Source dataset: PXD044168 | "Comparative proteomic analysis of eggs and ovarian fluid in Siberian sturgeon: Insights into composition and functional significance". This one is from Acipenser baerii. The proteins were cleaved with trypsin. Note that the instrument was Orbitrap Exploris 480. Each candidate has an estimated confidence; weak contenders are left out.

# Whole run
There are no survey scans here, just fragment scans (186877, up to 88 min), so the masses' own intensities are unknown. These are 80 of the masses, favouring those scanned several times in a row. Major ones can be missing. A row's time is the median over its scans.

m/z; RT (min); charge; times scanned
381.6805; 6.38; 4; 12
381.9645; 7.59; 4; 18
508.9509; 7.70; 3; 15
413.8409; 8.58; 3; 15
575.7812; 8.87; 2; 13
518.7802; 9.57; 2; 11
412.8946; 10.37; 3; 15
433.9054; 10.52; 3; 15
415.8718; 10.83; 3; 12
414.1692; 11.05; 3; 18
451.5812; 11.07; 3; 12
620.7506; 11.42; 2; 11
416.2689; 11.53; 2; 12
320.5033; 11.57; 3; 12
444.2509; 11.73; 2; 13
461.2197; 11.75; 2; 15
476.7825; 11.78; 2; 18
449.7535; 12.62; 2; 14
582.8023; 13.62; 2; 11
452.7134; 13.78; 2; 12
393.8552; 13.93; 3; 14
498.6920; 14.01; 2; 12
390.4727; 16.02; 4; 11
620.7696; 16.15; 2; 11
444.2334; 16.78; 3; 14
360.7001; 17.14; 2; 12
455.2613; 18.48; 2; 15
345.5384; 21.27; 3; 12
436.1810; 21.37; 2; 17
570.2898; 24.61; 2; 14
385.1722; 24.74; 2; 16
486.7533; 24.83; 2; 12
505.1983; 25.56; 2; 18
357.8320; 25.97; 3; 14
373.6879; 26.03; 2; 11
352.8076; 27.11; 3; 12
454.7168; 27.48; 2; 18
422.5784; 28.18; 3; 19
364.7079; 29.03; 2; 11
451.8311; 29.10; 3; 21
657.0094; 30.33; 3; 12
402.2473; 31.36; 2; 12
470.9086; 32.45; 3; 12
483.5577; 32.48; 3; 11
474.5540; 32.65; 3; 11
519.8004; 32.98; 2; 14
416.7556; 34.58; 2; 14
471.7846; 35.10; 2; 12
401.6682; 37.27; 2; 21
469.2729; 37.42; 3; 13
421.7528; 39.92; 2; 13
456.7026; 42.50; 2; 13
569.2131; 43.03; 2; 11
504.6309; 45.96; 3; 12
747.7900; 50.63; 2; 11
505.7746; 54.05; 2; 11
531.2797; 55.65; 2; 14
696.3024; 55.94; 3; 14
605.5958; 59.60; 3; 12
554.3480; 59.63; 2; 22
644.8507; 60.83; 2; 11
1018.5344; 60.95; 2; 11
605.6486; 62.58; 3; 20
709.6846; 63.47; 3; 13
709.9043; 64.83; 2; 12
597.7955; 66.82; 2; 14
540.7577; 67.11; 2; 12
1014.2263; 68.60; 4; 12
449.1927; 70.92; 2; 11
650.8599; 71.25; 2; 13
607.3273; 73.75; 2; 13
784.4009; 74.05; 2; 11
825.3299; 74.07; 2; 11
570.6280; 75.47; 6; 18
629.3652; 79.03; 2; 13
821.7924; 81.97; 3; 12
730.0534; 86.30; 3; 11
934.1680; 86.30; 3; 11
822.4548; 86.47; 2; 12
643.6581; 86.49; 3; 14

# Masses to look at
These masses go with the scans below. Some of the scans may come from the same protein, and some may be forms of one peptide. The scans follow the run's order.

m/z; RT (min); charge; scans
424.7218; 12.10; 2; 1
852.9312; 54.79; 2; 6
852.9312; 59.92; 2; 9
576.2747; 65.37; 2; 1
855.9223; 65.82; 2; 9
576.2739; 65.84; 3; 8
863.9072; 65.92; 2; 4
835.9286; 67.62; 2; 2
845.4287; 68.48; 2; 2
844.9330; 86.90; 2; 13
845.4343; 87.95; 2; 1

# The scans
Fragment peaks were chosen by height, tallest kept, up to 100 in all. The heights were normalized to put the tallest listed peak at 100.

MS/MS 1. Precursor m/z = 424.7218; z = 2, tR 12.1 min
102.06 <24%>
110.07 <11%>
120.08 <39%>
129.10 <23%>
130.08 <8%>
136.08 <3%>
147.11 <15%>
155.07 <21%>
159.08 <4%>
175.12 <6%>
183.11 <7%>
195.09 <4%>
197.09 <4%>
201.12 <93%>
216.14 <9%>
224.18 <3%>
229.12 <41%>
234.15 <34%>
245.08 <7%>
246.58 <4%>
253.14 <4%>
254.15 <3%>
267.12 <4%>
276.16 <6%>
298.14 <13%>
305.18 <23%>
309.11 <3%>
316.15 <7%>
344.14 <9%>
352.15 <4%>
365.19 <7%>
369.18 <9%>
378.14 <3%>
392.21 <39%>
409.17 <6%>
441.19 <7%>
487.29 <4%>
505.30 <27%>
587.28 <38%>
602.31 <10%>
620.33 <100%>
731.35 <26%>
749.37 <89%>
Peaks accounted for: y1 at 147.11, y2 at 234.15, y3 at 305.18, y4 at 392.21, y5 at 505.30, y6 at 620.33, y7 at 749.37, b2 at 229.12, b3 at 344.14, y1-H2O at 129.10, y2-H2O at 216.14, y5-H2O at 487.29, y6-H2O at 602.31, y7-H2O at 731.35, a2 at 201.12, a3 at 316.15, SA internal at 159.08, ED internal at 245.08
Potential peptides: {"VEDLSASK": 0.99}

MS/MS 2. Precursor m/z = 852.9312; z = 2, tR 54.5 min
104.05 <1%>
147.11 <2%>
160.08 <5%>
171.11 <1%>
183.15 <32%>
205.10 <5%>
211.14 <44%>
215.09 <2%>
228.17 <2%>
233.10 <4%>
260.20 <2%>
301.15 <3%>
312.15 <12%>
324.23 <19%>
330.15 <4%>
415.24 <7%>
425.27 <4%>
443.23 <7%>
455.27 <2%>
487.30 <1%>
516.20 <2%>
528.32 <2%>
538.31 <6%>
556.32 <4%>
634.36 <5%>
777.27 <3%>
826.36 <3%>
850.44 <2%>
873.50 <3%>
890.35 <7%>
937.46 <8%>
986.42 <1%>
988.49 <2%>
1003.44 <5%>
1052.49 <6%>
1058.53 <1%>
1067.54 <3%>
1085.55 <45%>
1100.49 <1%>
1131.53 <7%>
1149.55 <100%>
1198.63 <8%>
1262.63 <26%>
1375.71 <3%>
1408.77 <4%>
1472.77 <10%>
Peaks accounted for: y1 at 147.11, y2 at 260.20, y5 at 634.36, y7 at 850.44, y8 at 937.46, y9 at 1052.49, y10 at 1149.55, y11 at 1262.63, y12 at 1375.71, y13 at 1472.77, b2 at 233.10, b3 at 330.15, b4 at 443.23, b5 at 556.32, y9-CH4SO at 988.49, y10-CH4SO at 1085.55, y10-H2O at 1131.53, y11-CH4SO at 1198.63, y13-CH4SO at 1408.77, b2-H2O at 215.09, b5-H2O at 538.31, a2 at 205.10, a4 at 415.24, a5 at 528.32, PI-CO internal at 183.15, PI internal at 211.14, PIL internal at 324.23, PDSTD internal at 516.20, imm(M) at 104.05
Potential peptides: {"MTPILPDSTDM(ox)NILK": 0.99}

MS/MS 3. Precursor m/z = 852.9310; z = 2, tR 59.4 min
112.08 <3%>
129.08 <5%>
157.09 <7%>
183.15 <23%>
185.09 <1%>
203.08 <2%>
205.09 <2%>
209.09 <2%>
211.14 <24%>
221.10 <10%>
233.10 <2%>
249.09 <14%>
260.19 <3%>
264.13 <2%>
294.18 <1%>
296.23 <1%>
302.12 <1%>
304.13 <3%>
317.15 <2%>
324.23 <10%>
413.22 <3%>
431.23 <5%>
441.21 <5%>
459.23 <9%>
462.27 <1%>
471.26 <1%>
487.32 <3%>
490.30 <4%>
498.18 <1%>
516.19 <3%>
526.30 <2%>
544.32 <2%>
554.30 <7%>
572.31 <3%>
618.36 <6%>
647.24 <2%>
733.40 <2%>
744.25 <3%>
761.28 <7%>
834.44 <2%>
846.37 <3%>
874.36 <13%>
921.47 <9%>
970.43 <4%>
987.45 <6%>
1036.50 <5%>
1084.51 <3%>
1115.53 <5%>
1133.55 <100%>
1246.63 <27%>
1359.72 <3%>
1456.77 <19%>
Peaks accounted for: y2 at 260.19, y4 at 487.32, y5 at 618.36, y6 at 733.40, y7 at 834.44, y8 at 921.47, y9 at 1036.50, y10 at 1133.55, y11 at 1246.63, y12 at 1359.72, y13 at 1456.77, b2 at 249.09, b4 at 459.23, b5 at 572.31, y10-H2O at 1115.53, b5-H2O at 554.30, a2 at 221.10, a4 at 431.23, a5 at 544.32, PI-CO internal at 183.15, PI internal at 211.14, PIL internal at 324.23, PDSTD internal at 516.19, PDSTDM internal at 647.24
Potential peptides: {"M(ox)TPILPDSTDMNILK": 0.99}

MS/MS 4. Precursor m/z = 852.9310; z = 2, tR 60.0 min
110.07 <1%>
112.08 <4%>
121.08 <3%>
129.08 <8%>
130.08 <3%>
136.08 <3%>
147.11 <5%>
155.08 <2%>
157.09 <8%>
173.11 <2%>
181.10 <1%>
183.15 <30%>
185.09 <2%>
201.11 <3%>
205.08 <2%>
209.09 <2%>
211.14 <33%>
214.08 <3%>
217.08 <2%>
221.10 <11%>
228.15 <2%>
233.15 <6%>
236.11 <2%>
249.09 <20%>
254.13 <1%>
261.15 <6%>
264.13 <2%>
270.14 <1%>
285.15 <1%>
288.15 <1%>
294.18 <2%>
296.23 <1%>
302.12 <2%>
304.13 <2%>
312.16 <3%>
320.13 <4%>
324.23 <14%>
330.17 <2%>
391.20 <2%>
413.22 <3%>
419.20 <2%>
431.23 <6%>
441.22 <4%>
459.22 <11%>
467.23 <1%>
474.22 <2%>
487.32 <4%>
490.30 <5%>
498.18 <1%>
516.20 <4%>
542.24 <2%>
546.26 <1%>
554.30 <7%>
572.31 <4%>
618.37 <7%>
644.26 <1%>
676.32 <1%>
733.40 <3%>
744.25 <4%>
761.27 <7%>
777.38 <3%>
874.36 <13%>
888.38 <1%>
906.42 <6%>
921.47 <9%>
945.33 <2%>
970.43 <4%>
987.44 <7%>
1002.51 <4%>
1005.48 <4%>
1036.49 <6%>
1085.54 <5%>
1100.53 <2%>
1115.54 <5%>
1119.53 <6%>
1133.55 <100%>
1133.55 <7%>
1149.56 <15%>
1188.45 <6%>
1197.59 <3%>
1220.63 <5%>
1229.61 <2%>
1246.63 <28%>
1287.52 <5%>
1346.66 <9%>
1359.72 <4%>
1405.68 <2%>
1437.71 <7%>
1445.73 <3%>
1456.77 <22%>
The same precursor as scan 3. Shared peaks include scan 3's b5, y5, y8, y9, y10, y11, y12 and y13.
Peaks accounted for: y1 at 147.11, y5 at 618.37, y8 at 921.47, y9 at 1036.49, y10 at 1133.55, y11 at 1246.63, y12 at 1359.72, y13 at 1456.77, b2 at 249.09, b4 at 459.22, b5 at 572.31, y10-H2O at 1115.54, y11-NH3 at 1229.61, b4-H2O at 441.22, b5-H2O at 554.30, a2 at 221.10, a4 at 431.23, PI-CO internal at 183.15, PI internal at 211.14, TD internal at 217.08, PIL internal at 324.23, PDSTD internal at 516.20
Potential peptides: {"M(ox)TPILPDSTDMNILK": 0.99}

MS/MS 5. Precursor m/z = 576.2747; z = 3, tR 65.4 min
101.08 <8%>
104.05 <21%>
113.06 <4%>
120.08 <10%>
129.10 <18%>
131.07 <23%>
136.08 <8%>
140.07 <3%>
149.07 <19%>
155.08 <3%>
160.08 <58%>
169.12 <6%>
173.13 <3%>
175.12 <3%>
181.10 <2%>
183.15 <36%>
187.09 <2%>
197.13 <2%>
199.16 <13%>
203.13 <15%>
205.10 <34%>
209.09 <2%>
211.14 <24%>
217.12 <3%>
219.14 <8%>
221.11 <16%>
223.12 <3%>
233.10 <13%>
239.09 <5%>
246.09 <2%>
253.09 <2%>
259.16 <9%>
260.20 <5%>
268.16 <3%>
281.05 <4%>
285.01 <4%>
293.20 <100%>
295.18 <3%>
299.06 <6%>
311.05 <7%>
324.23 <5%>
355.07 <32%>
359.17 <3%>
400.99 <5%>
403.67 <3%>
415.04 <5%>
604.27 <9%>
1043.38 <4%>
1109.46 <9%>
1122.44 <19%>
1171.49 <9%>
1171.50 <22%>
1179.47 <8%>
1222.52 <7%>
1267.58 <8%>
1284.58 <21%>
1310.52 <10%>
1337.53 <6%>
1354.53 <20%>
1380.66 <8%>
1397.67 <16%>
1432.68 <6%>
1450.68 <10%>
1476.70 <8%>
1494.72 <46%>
Against scan 2, the neutral mass is about 21.95 Da heavier. Recurring here: scan 2's b2 and y2. Shifted by that mass: scan 2's y10 to 1171.50, y11 to 1284.58, y12 to 1397.67, y13 to 1494.72.
Peaks accounted for: y2 at 260.20, y10 at 1171.50, y11 at 1284.58, y12 at 1397.67, y13 at 1494.72, b2 at 233.10, b10 at 1109.46, b12 at 1354.53, y13-H2O at 1476.70, a2 at 205.10, PIL internal at 324.23, MNI internal at 359.17, imm(M) at 104.05
Potential peptides: {"MTPILPDSTDMNILK + a calcium ion in place of two protons (+37.947 Da) (site open)": 0.90}

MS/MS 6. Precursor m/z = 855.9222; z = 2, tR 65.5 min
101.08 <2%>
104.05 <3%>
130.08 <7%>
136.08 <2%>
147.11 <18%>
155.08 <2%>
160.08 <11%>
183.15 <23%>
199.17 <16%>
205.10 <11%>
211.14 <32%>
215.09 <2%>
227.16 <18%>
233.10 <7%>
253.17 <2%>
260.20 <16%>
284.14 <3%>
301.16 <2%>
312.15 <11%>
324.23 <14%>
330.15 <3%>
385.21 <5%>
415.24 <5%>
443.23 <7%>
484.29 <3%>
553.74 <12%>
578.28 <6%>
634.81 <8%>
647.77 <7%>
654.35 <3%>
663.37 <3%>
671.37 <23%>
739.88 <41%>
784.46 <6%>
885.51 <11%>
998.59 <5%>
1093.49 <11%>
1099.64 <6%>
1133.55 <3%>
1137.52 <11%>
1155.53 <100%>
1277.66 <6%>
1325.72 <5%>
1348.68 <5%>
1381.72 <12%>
Against scan 2, this peptide measures about 5.98 Da heavier. Recurring here: scan 2's b2, b3, b4, y1 and y2. Shifted by that mass: that scan's y10 to 1155.53.
Peaks accounted for: y1 at 147.11, y2 at 260.20, y10 at 1155.53, y10 2+ at 578.28, y11 2+ at 634.81, y13 2+ at 739.88, b2 at 233.10, b3 at 330.15, b4 at 443.23, b10 at 1093.49, y1-NH3 at 130.08, y10-H2O at 1137.52, a2 at 205.10, a4 at 415.24, PI-CO internal at 183.15, PI internal at 211.14, PIL internal at 324.23, imm(M) at 104.05
Potential peptides: {"MTPILPDSTDMNILK + a sodium ion in place of a proton (+21.982 Da) (site open)": 0.90}

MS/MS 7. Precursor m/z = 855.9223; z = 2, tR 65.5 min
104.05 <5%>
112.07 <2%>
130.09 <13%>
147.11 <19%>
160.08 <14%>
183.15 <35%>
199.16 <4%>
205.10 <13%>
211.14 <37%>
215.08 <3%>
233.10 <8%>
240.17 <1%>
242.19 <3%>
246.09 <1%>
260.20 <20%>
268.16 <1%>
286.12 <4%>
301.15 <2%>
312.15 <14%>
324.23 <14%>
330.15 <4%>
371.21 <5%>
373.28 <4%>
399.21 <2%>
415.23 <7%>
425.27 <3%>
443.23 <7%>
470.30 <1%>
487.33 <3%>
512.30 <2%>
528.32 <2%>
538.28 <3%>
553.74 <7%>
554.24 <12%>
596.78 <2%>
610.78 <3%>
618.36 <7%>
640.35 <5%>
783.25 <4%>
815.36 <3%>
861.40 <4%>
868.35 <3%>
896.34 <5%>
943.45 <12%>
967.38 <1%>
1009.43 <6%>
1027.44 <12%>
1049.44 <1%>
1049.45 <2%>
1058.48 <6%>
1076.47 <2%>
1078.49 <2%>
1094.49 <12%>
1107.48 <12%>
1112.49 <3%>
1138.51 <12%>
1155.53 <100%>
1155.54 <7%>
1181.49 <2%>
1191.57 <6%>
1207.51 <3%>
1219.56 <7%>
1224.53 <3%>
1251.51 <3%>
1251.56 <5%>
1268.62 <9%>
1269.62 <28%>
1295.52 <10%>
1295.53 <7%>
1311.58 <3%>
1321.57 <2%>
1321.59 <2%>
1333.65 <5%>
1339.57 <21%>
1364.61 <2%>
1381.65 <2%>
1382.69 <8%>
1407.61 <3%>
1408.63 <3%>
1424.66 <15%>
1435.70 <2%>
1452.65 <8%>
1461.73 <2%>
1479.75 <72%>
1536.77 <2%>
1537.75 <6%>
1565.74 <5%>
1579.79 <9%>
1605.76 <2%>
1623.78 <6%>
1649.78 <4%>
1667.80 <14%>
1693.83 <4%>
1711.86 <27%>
The same precursor as scan 6 and at about the same time. A modification may sit on another residue here, which would move the fragments between the two sites. The peaks in common include that scan's b2, b3, b4, y1, y2 and y10.
Peaks accounted for: y1 at 147.11, y2 at 260.20, y3 at 373.28, y4 at 487.33, y5 at 618.36, y8 at 943.45, y9 at 1058.48, y10 at 1155.53, y11 at 1268.62, y14 at 1579.79, b2 at 233.10, b3 at 330.15, b4 at 443.23, b11 at 1224.53, y1-NH3 at 130.09, y2-H2O at 242.19, y4-NH3 at 470.30, y10-NH3 at 1138.51, y13-NH3 at 1461.73, b2-H2O at 215.08, a2 at 205.10, PIL internal at 324.23, imm(M) at 104.05
Potential peptides: {"MTPILPDSTDMNILK + a sodium ion in place of a proton (+21.982 Da) (site open)": 0.90}

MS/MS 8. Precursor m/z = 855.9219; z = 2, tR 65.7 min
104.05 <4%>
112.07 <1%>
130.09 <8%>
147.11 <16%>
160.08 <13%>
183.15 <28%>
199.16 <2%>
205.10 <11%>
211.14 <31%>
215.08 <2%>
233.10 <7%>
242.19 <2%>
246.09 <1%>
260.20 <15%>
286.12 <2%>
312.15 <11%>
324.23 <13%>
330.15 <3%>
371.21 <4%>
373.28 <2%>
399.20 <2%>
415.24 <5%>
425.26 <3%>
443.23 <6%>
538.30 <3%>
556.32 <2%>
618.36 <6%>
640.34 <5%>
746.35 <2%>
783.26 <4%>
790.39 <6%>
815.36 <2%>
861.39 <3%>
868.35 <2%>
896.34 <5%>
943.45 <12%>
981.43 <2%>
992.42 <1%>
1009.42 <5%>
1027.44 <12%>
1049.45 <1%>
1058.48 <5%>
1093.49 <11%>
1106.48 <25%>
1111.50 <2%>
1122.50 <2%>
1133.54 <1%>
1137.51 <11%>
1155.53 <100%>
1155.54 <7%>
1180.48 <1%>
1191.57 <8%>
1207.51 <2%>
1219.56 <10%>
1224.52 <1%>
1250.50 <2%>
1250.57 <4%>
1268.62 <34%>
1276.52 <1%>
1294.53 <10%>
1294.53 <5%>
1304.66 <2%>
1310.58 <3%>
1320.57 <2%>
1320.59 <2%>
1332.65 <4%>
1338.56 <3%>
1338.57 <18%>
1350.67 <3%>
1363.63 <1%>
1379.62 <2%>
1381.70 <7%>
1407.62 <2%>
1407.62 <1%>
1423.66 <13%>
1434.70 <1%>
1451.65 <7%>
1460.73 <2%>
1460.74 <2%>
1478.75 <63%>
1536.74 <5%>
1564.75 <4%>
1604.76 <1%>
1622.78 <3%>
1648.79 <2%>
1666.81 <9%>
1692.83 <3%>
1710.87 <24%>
Same precursor as scan 6 and at about the same time. The peaks in common include that scan's b2, b3, b4, b10, y1, y2 and y10.
Peaks accounted for: y1 at 147.11, y2 at 260.20, y3 at 373.28, y5 at 618.36, y9 at 1058.48, y10 at 1155.53, y11 at 1268.62, y12 at 1381.70, y13 at 1478.75, b2 at 233.10, b3 at 330.15, b4 at 443.23, b5 at 556.32, b10 at 1093.49, b11 at 1224.52, b12 at 1338.57, b13 at 1451.65, b14 at 1564.75, y1-NH3 at 130.09, y2-H2O at 242.19, y10-H2O at 1137.51, y13-H2O at 1460.74, b2-H2O at 215.08, b5-H2O at 538.30, a2 at 205.10, a4 at 415.24, a13 at 1423.66, a14 at 1536.74, PI-CO internal at 183.15, PI internal at 211.14, MN internal at 246.09, PIL internal at 324.23, imm(M) at 104.05
Potential peptides: {"MTPILPDSTDMNILK + a sodium ion in place of a proton (+21.982 Da) (site open)": 0.90}

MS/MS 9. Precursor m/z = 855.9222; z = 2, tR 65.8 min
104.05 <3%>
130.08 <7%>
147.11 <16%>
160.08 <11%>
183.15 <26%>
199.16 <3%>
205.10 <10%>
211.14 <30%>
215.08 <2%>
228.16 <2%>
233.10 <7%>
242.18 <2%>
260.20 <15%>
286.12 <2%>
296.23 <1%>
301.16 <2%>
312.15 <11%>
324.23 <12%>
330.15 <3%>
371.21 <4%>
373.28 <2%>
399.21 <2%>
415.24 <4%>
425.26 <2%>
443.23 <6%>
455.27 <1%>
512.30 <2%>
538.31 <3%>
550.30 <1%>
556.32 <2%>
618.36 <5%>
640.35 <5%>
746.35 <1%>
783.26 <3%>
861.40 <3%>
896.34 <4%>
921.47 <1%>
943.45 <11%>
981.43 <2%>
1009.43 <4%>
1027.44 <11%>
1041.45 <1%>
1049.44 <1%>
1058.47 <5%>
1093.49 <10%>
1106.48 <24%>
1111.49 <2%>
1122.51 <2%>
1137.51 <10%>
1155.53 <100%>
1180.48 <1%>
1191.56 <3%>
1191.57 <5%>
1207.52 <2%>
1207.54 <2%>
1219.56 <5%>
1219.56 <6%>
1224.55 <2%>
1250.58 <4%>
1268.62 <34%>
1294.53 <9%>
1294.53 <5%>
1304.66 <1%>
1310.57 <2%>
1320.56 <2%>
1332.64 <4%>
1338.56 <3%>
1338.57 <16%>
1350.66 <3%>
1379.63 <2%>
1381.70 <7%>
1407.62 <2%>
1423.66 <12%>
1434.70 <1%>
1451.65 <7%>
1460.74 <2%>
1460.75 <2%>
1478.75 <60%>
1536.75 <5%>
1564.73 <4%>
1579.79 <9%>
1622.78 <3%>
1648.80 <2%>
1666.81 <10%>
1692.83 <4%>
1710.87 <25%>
Same precursor as scan 6 and at about the same time. A modification may sit on another residue here, which would move the fragments between the two sites. The peaks in common include that scan's b2, b3, b4, b10, y1, y2 and y10.
Peaks accounted for: y1 at 147.11, y2 at 260.20, y3 at 373.28, y5 at 618.36, y8 at 943.45, y9 at 1058.47, y10 at 1155.53, y11 at 1268.62, y12 at 1381.70, y13 at 1478.75, y14 at 1579.79, b2 at 233.10, b3 at 330.15, b4 at 443.23, b5 at 556.32, b10 at 1093.49, b12 at 1338.57, b13 at 1451.65, b14 at 1564.73, y1-NH3 at 130.08, y9-NH3 at 1041.45, y10-H2O at 1137.51, y13-H2O at 1460.74, b2-H2O at 215.08, b5-H2O at 538.31, b12-H2O at 1320.56, a2 at 205.10, a4 at 415.24, a12 at 1310.57, a13 at 1423.66, a14 at 1536.75, PI-CO internal at 183.15, PI internal at 211.14, PIL internal at 324.23, imm(M) at 104.05
Potential peptides: {"MTPILPDSTDMNILK with a sodium ion in place of a proton (+21.982 Da); the site is not settled": 0.90}

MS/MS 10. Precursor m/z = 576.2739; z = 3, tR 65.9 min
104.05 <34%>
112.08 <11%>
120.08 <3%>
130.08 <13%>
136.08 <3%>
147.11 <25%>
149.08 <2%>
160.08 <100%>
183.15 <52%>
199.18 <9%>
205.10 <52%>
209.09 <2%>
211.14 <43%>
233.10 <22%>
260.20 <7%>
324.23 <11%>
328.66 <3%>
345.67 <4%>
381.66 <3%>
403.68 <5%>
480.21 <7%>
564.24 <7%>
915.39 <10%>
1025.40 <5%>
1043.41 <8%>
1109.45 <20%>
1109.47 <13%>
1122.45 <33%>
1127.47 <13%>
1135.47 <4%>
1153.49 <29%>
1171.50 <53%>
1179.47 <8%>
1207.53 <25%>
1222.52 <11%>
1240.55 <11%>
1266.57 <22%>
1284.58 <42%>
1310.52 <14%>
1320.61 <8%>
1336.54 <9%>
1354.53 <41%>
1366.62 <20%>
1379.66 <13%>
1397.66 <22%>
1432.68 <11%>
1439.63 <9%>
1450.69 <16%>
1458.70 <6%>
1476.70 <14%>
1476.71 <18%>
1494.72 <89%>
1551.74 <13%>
The same precursor as scan 5. A modification may sit on another residue here, which would move the fragments between the two sites. Shared peaks include scan 5's b2, b10, b12, y2, y10, y11, y12 and y13.
Peaks accounted for: y2 at 260.20, y8 2+ at 480.21, y10 at 1171.50, y11 at 1284.58, y12 at 1397.66, y13 at 1494.72, b2 at 233.10, b10 at 1109.45, b12 at 1354.53, y1-NH3 at 130.08, y10-H2O at 1153.49, y11-H2O at 1266.57, y12-H2O at 1379.66, y13-H2O at 1476.71, a2 at 205.10, PI-CO internal at 183.15, PI internal at 211.14, PIL internal at 324.23, imm(M) at 104.05
Potential peptides: {"MTPILPDSTDMNILK, carrying a calcium ion in place of two protons (+37.947 Da) at an undetermined site": 0.90}

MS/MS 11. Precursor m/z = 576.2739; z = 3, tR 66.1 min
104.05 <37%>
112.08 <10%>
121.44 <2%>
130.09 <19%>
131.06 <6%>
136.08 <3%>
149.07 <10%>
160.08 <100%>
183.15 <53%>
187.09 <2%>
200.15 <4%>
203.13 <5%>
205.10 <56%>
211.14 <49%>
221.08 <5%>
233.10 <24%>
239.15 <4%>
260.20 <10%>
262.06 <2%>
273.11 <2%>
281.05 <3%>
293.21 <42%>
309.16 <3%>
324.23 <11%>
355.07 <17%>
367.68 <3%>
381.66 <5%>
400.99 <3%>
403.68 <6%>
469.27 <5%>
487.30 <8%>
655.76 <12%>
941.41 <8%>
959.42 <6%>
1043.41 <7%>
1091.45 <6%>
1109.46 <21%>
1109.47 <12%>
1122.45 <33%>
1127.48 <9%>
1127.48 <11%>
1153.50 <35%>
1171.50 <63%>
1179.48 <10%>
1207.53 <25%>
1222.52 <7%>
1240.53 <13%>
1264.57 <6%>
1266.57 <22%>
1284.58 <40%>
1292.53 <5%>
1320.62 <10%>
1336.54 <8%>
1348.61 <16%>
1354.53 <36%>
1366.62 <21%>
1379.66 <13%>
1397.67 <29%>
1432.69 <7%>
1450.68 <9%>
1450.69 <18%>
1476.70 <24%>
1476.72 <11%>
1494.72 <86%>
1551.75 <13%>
Same precursor as scan 10 and at about the same time. Shared peaks include scan 10's b2, b10, b12, y2, y10, y11, y12 and y13.
Peaks accounted for: y2 at 260.20, y8 at 959.42, y10 at 1171.50, y11 at 1284.58, y12 at 1397.67, y13 at 1494.72, b2 at 233.10, b10 at 1109.46, b12 at 1354.53, y1-NH3 at 130.09, y8-H2O at 941.41, y10-H2O at 1153.50, y11-H2O at 1266.57, y12-H2O at 1379.66, y13-H2O at 1476.70, b10-H2O at 1091.45, b12-H2O at 1336.54, a2 at 205.10, PI-CO internal at 183.15, PI internal at 211.14, PIL internal at 324.23, imm(M) at 104.05
Potential peptides: {"MTPILPDSTDMNILK and a calcium ion in place of two protons (+37.947 Da), position not fixed by the fragments": 0.90}

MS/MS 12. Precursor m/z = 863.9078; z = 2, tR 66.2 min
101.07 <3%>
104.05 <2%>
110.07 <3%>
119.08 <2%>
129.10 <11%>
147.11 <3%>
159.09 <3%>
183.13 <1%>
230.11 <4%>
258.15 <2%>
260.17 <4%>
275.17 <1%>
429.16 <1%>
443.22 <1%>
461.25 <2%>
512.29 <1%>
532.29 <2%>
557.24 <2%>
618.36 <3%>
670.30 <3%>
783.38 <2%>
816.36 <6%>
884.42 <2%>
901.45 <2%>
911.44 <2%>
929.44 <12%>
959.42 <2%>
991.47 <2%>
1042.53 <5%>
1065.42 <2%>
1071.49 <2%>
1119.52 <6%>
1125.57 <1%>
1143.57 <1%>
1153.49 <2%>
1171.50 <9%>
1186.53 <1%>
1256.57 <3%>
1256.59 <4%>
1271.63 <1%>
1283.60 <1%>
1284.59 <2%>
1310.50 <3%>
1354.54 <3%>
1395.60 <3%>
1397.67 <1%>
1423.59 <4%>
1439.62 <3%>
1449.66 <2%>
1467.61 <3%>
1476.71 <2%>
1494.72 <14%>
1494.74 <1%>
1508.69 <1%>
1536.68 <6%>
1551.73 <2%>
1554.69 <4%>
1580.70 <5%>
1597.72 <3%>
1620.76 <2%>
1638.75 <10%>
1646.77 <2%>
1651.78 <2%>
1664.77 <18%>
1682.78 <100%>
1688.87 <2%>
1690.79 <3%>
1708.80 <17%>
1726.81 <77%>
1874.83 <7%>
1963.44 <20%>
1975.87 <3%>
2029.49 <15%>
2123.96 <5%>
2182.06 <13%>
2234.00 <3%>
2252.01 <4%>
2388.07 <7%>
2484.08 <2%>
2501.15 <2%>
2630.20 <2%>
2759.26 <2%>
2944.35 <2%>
Peaks accounted for: y1 at 147.11, y5 at 618.36, y8 at 959.42, y10 at 1171.50, y11 at 1284.59, y12 at 1397.67, y13 at 1494.72, b12 at 1354.54, b13 at 1467.61, b14 at 1580.70, y1-H2O at 129.10, y10-H2O at 1153.49, y13-H2O at 1476.71, a13 at 1439.62, parent at 1726.81, imm(M) at 104.05
Potential peptides: {"MTPILPDSTDMNILK, carrying a calcium ion in place of two protons (+37.947 Da) at an undetermined site": 0.40}

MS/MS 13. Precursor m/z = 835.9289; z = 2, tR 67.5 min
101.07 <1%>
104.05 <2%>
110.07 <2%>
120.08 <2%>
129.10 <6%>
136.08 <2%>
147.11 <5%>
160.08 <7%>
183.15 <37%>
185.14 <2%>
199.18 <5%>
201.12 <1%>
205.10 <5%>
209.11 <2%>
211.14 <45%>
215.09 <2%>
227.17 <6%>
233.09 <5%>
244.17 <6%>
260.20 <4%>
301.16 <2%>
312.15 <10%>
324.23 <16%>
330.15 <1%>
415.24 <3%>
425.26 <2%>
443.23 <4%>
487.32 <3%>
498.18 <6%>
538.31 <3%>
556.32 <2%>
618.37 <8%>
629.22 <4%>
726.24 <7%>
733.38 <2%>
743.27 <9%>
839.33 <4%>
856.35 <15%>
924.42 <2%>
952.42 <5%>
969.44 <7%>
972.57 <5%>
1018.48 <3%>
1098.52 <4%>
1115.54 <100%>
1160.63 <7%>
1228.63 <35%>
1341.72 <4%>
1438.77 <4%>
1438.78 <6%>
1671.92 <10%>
Peaks accounted for: y2 at 260.20, y4 at 487.32, y5 at 618.37, y9 at 1018.48, y10 at 1115.54, y11 at 1228.63, y12 at 1341.72, y13 at 1438.77, b2 at 233.09, b3 at 330.15, b4 at 443.23, b5 at 556.32, y1-H2O at 129.10, y10-NH3 at 1098.52, b2-H2O at 215.09, b5-H2O at 538.31, a2 at 205.10, a4 at 415.24, PI-CO internal at 183.15, IL-CO internal at 199.18, PI internal at 211.14, IL internal at 227.17, PIL internal at 324.23, PD(-h2o)STD internal at 498.18, imm(M) at 104.05
Potential peptides: {"MTPILPD(-h2o)STDMNILK": 0.35, "MTPILPDST(-h2o)DMNILK": 0.30, "MTPILPDS(-h2o)TDMNILK": 0.20, "MTPILPDSTD(-h2o)MNILK": 0.05}

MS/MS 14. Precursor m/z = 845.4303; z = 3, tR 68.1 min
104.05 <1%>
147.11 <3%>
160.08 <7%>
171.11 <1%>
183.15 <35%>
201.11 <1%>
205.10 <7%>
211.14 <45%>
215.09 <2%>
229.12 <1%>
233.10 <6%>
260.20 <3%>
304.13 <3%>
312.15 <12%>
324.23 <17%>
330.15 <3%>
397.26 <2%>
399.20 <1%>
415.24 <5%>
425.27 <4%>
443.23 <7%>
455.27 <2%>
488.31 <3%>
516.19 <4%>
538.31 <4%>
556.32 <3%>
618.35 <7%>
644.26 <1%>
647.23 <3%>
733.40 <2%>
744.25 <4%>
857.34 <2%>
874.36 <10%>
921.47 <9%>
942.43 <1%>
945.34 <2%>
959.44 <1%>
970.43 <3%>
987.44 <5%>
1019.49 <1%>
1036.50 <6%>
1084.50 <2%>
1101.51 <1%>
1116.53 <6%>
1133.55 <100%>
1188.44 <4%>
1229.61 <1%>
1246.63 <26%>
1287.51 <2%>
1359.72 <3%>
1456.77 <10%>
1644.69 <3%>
Against scan 3, the neutral mass is about 829.42 Da heavier. Shared peaks include that scan's y5, y6, y8, y9, y10, y11, y12 and y13.
Peaks accounted for: y1 at 147.11, y2 at 260.20, y5 at 618.35, y6 at 733.40, y8 at 921.47, y9 at 1036.50, y10 at 1133.55, y11 at 1246.63, y12 at 1359.72, y13 at 1456.77, b2 at 229.12, y9-NH3 at 1019.49, y10-NH3 at 1116.53, y11-NH3 at 1229.61, b9-H2O at 959.44, PI-CO internal at 183.15, PI internal at 211.14, PIL internal at 324.23, PDSTD internal at 516.19, PDSTDM internal at 647.23, imm(M) at 104.05
Potential peptides: {"VEDLSASKM(ox)TPILPDSTDMNILK": 0.99}

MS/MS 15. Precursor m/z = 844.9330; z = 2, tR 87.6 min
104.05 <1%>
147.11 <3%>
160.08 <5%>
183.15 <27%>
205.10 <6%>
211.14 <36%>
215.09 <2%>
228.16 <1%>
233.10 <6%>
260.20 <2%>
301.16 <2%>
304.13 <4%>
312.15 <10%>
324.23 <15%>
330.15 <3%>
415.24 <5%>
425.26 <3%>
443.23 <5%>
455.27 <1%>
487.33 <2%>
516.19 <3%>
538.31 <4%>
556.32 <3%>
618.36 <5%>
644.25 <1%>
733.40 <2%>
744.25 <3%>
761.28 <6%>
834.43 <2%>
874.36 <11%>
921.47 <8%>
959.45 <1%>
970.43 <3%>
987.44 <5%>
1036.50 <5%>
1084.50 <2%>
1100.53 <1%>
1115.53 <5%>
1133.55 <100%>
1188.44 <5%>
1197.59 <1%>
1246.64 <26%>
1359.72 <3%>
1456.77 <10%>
Against scan 3, this peptide measures about 16.00 Da lighter. The peaks in common include that scan's y5, y7, y8, y9, y10, y11, y12 and y13. Moved by the same mass: scan 3's b2 to 233.10, b4 to 443.23, b5 to 556.32.
Peaks accounted for: y1 at 147.11, y2 at 260.20, y4 at 487.33, y5 at 618.36, y7 at 834.43, y8 at 921.47, y9 at 1036.50, y10 at 1133.55, y11 at 1246.64, y12 at 1359.72, y13 at 1456.77, b2 at 233.10, b3 at 330.15, b4 at 443.23, b5 at 556.32, y10-H2O at 1115.53, b2-H2O at 215.09, b5-H2O at 538.31, a2 at 205.10, a4 at 415.24, PI-CO internal at 183.15, PI internal at 211.14, PIL internal at 324.23, PDSTD internal at 516.19, imm(M) at 104.05
Potential peptides: {"MTPILPDSTDMNILK": 0.99}

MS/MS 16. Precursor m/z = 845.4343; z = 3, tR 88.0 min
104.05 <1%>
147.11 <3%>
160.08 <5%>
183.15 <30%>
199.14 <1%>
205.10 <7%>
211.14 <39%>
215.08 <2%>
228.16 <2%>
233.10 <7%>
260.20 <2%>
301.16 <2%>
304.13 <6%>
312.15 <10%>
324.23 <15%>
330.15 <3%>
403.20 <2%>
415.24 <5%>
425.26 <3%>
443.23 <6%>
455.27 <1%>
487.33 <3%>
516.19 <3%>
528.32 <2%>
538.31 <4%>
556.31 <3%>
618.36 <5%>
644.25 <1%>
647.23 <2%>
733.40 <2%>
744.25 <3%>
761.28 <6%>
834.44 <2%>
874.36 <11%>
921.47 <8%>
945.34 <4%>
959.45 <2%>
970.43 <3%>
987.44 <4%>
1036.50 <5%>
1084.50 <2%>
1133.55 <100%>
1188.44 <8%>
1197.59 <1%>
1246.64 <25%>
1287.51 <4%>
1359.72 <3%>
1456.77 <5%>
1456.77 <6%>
Same precursor as scan 14, but 20 min later. Shared peaks include that scan's y2, y5, y8, y9, y10, y11, y12 and y13.
Peaks accounted for: y1 at 147.11, y2 at 260.20, y4 at 487.33, y5 at 618.36, y7 at 834.44, y8 at 921.47, y9 at 1036.50, y10 at 1133.55, y11 at 1246.64, y12 at 1359.72, y13 at 1456.77, b9-H2O at 959.45, PI-CO internal at 183.15, PI internal at 211.14, PIL internal at 324.23, PDSTD internal at 516.19, PDSTDM internal at 647.23, imm(M) at 104.05
Potential peptides: {"VEDLSASKM(ox)TPILPDSTDMNILK": 0.90}

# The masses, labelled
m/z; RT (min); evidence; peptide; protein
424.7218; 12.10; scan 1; VEDLSASK; Vitellogenin (A0A662YPP2)
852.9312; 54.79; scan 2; MTPILPDSTDM(ox)NILK; Vitellogenin (A0A662YPP2)
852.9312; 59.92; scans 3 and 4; M(ox)TPILPDSTDMNILK; Vitellogenin (A0A662YPP2)
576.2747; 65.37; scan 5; MTPILPDSTDMNILK, carrying a calcium ion in place of two protons (+37.947 Da) at an undetermined site; Vitellogenin (A0A662YPP2)
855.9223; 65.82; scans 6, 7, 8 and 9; MTPILPDSTDMNILK with a sodium ion in place of a proton (+21.982 Da); the site is not settled; Vitellogenin (A0A662YPP2)
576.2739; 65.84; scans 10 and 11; MTPILPDSTDMNILK plus a calcium ion in place of two protons (+37.947 Da), site not determined; Vitellogenin (A0A662YPP2)
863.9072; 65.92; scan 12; MTPILPDSTDMNILK with a calcium ion in place of two protons (+37.947 Da) (unlocalised) (only a guess); Vitellogenin (A0A662YPP2), if the peptide is right
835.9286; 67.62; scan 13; MTPILPD(-h2o)STDMNILK (site uncertain); Vitellogenin (A0A662YPP2)
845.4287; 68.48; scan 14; VEDLSASKM(ox)TPILPDSTDMNILK; Vitellogenin (A0A662YPP2)
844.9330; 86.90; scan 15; MTPILPDSTDMNILK; Vitellogenin (A0A662YPP2)
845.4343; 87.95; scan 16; VEDLSASKM(ox)TPILPDSTDMNILK; Vitellogenin (A0A662YPP2)

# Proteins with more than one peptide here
- Scans 1, 2, 3, 4, 5, 6, 7, 8, 9, 10, 11, 13, 14, 15 and 16: 3 peptides of Vitellogenin (EOD39_12989, A0A662YPP2, Acipenser ruthenus). These scans cover residues 916-938 of its 1635 residues. Scan 12 may belong here too.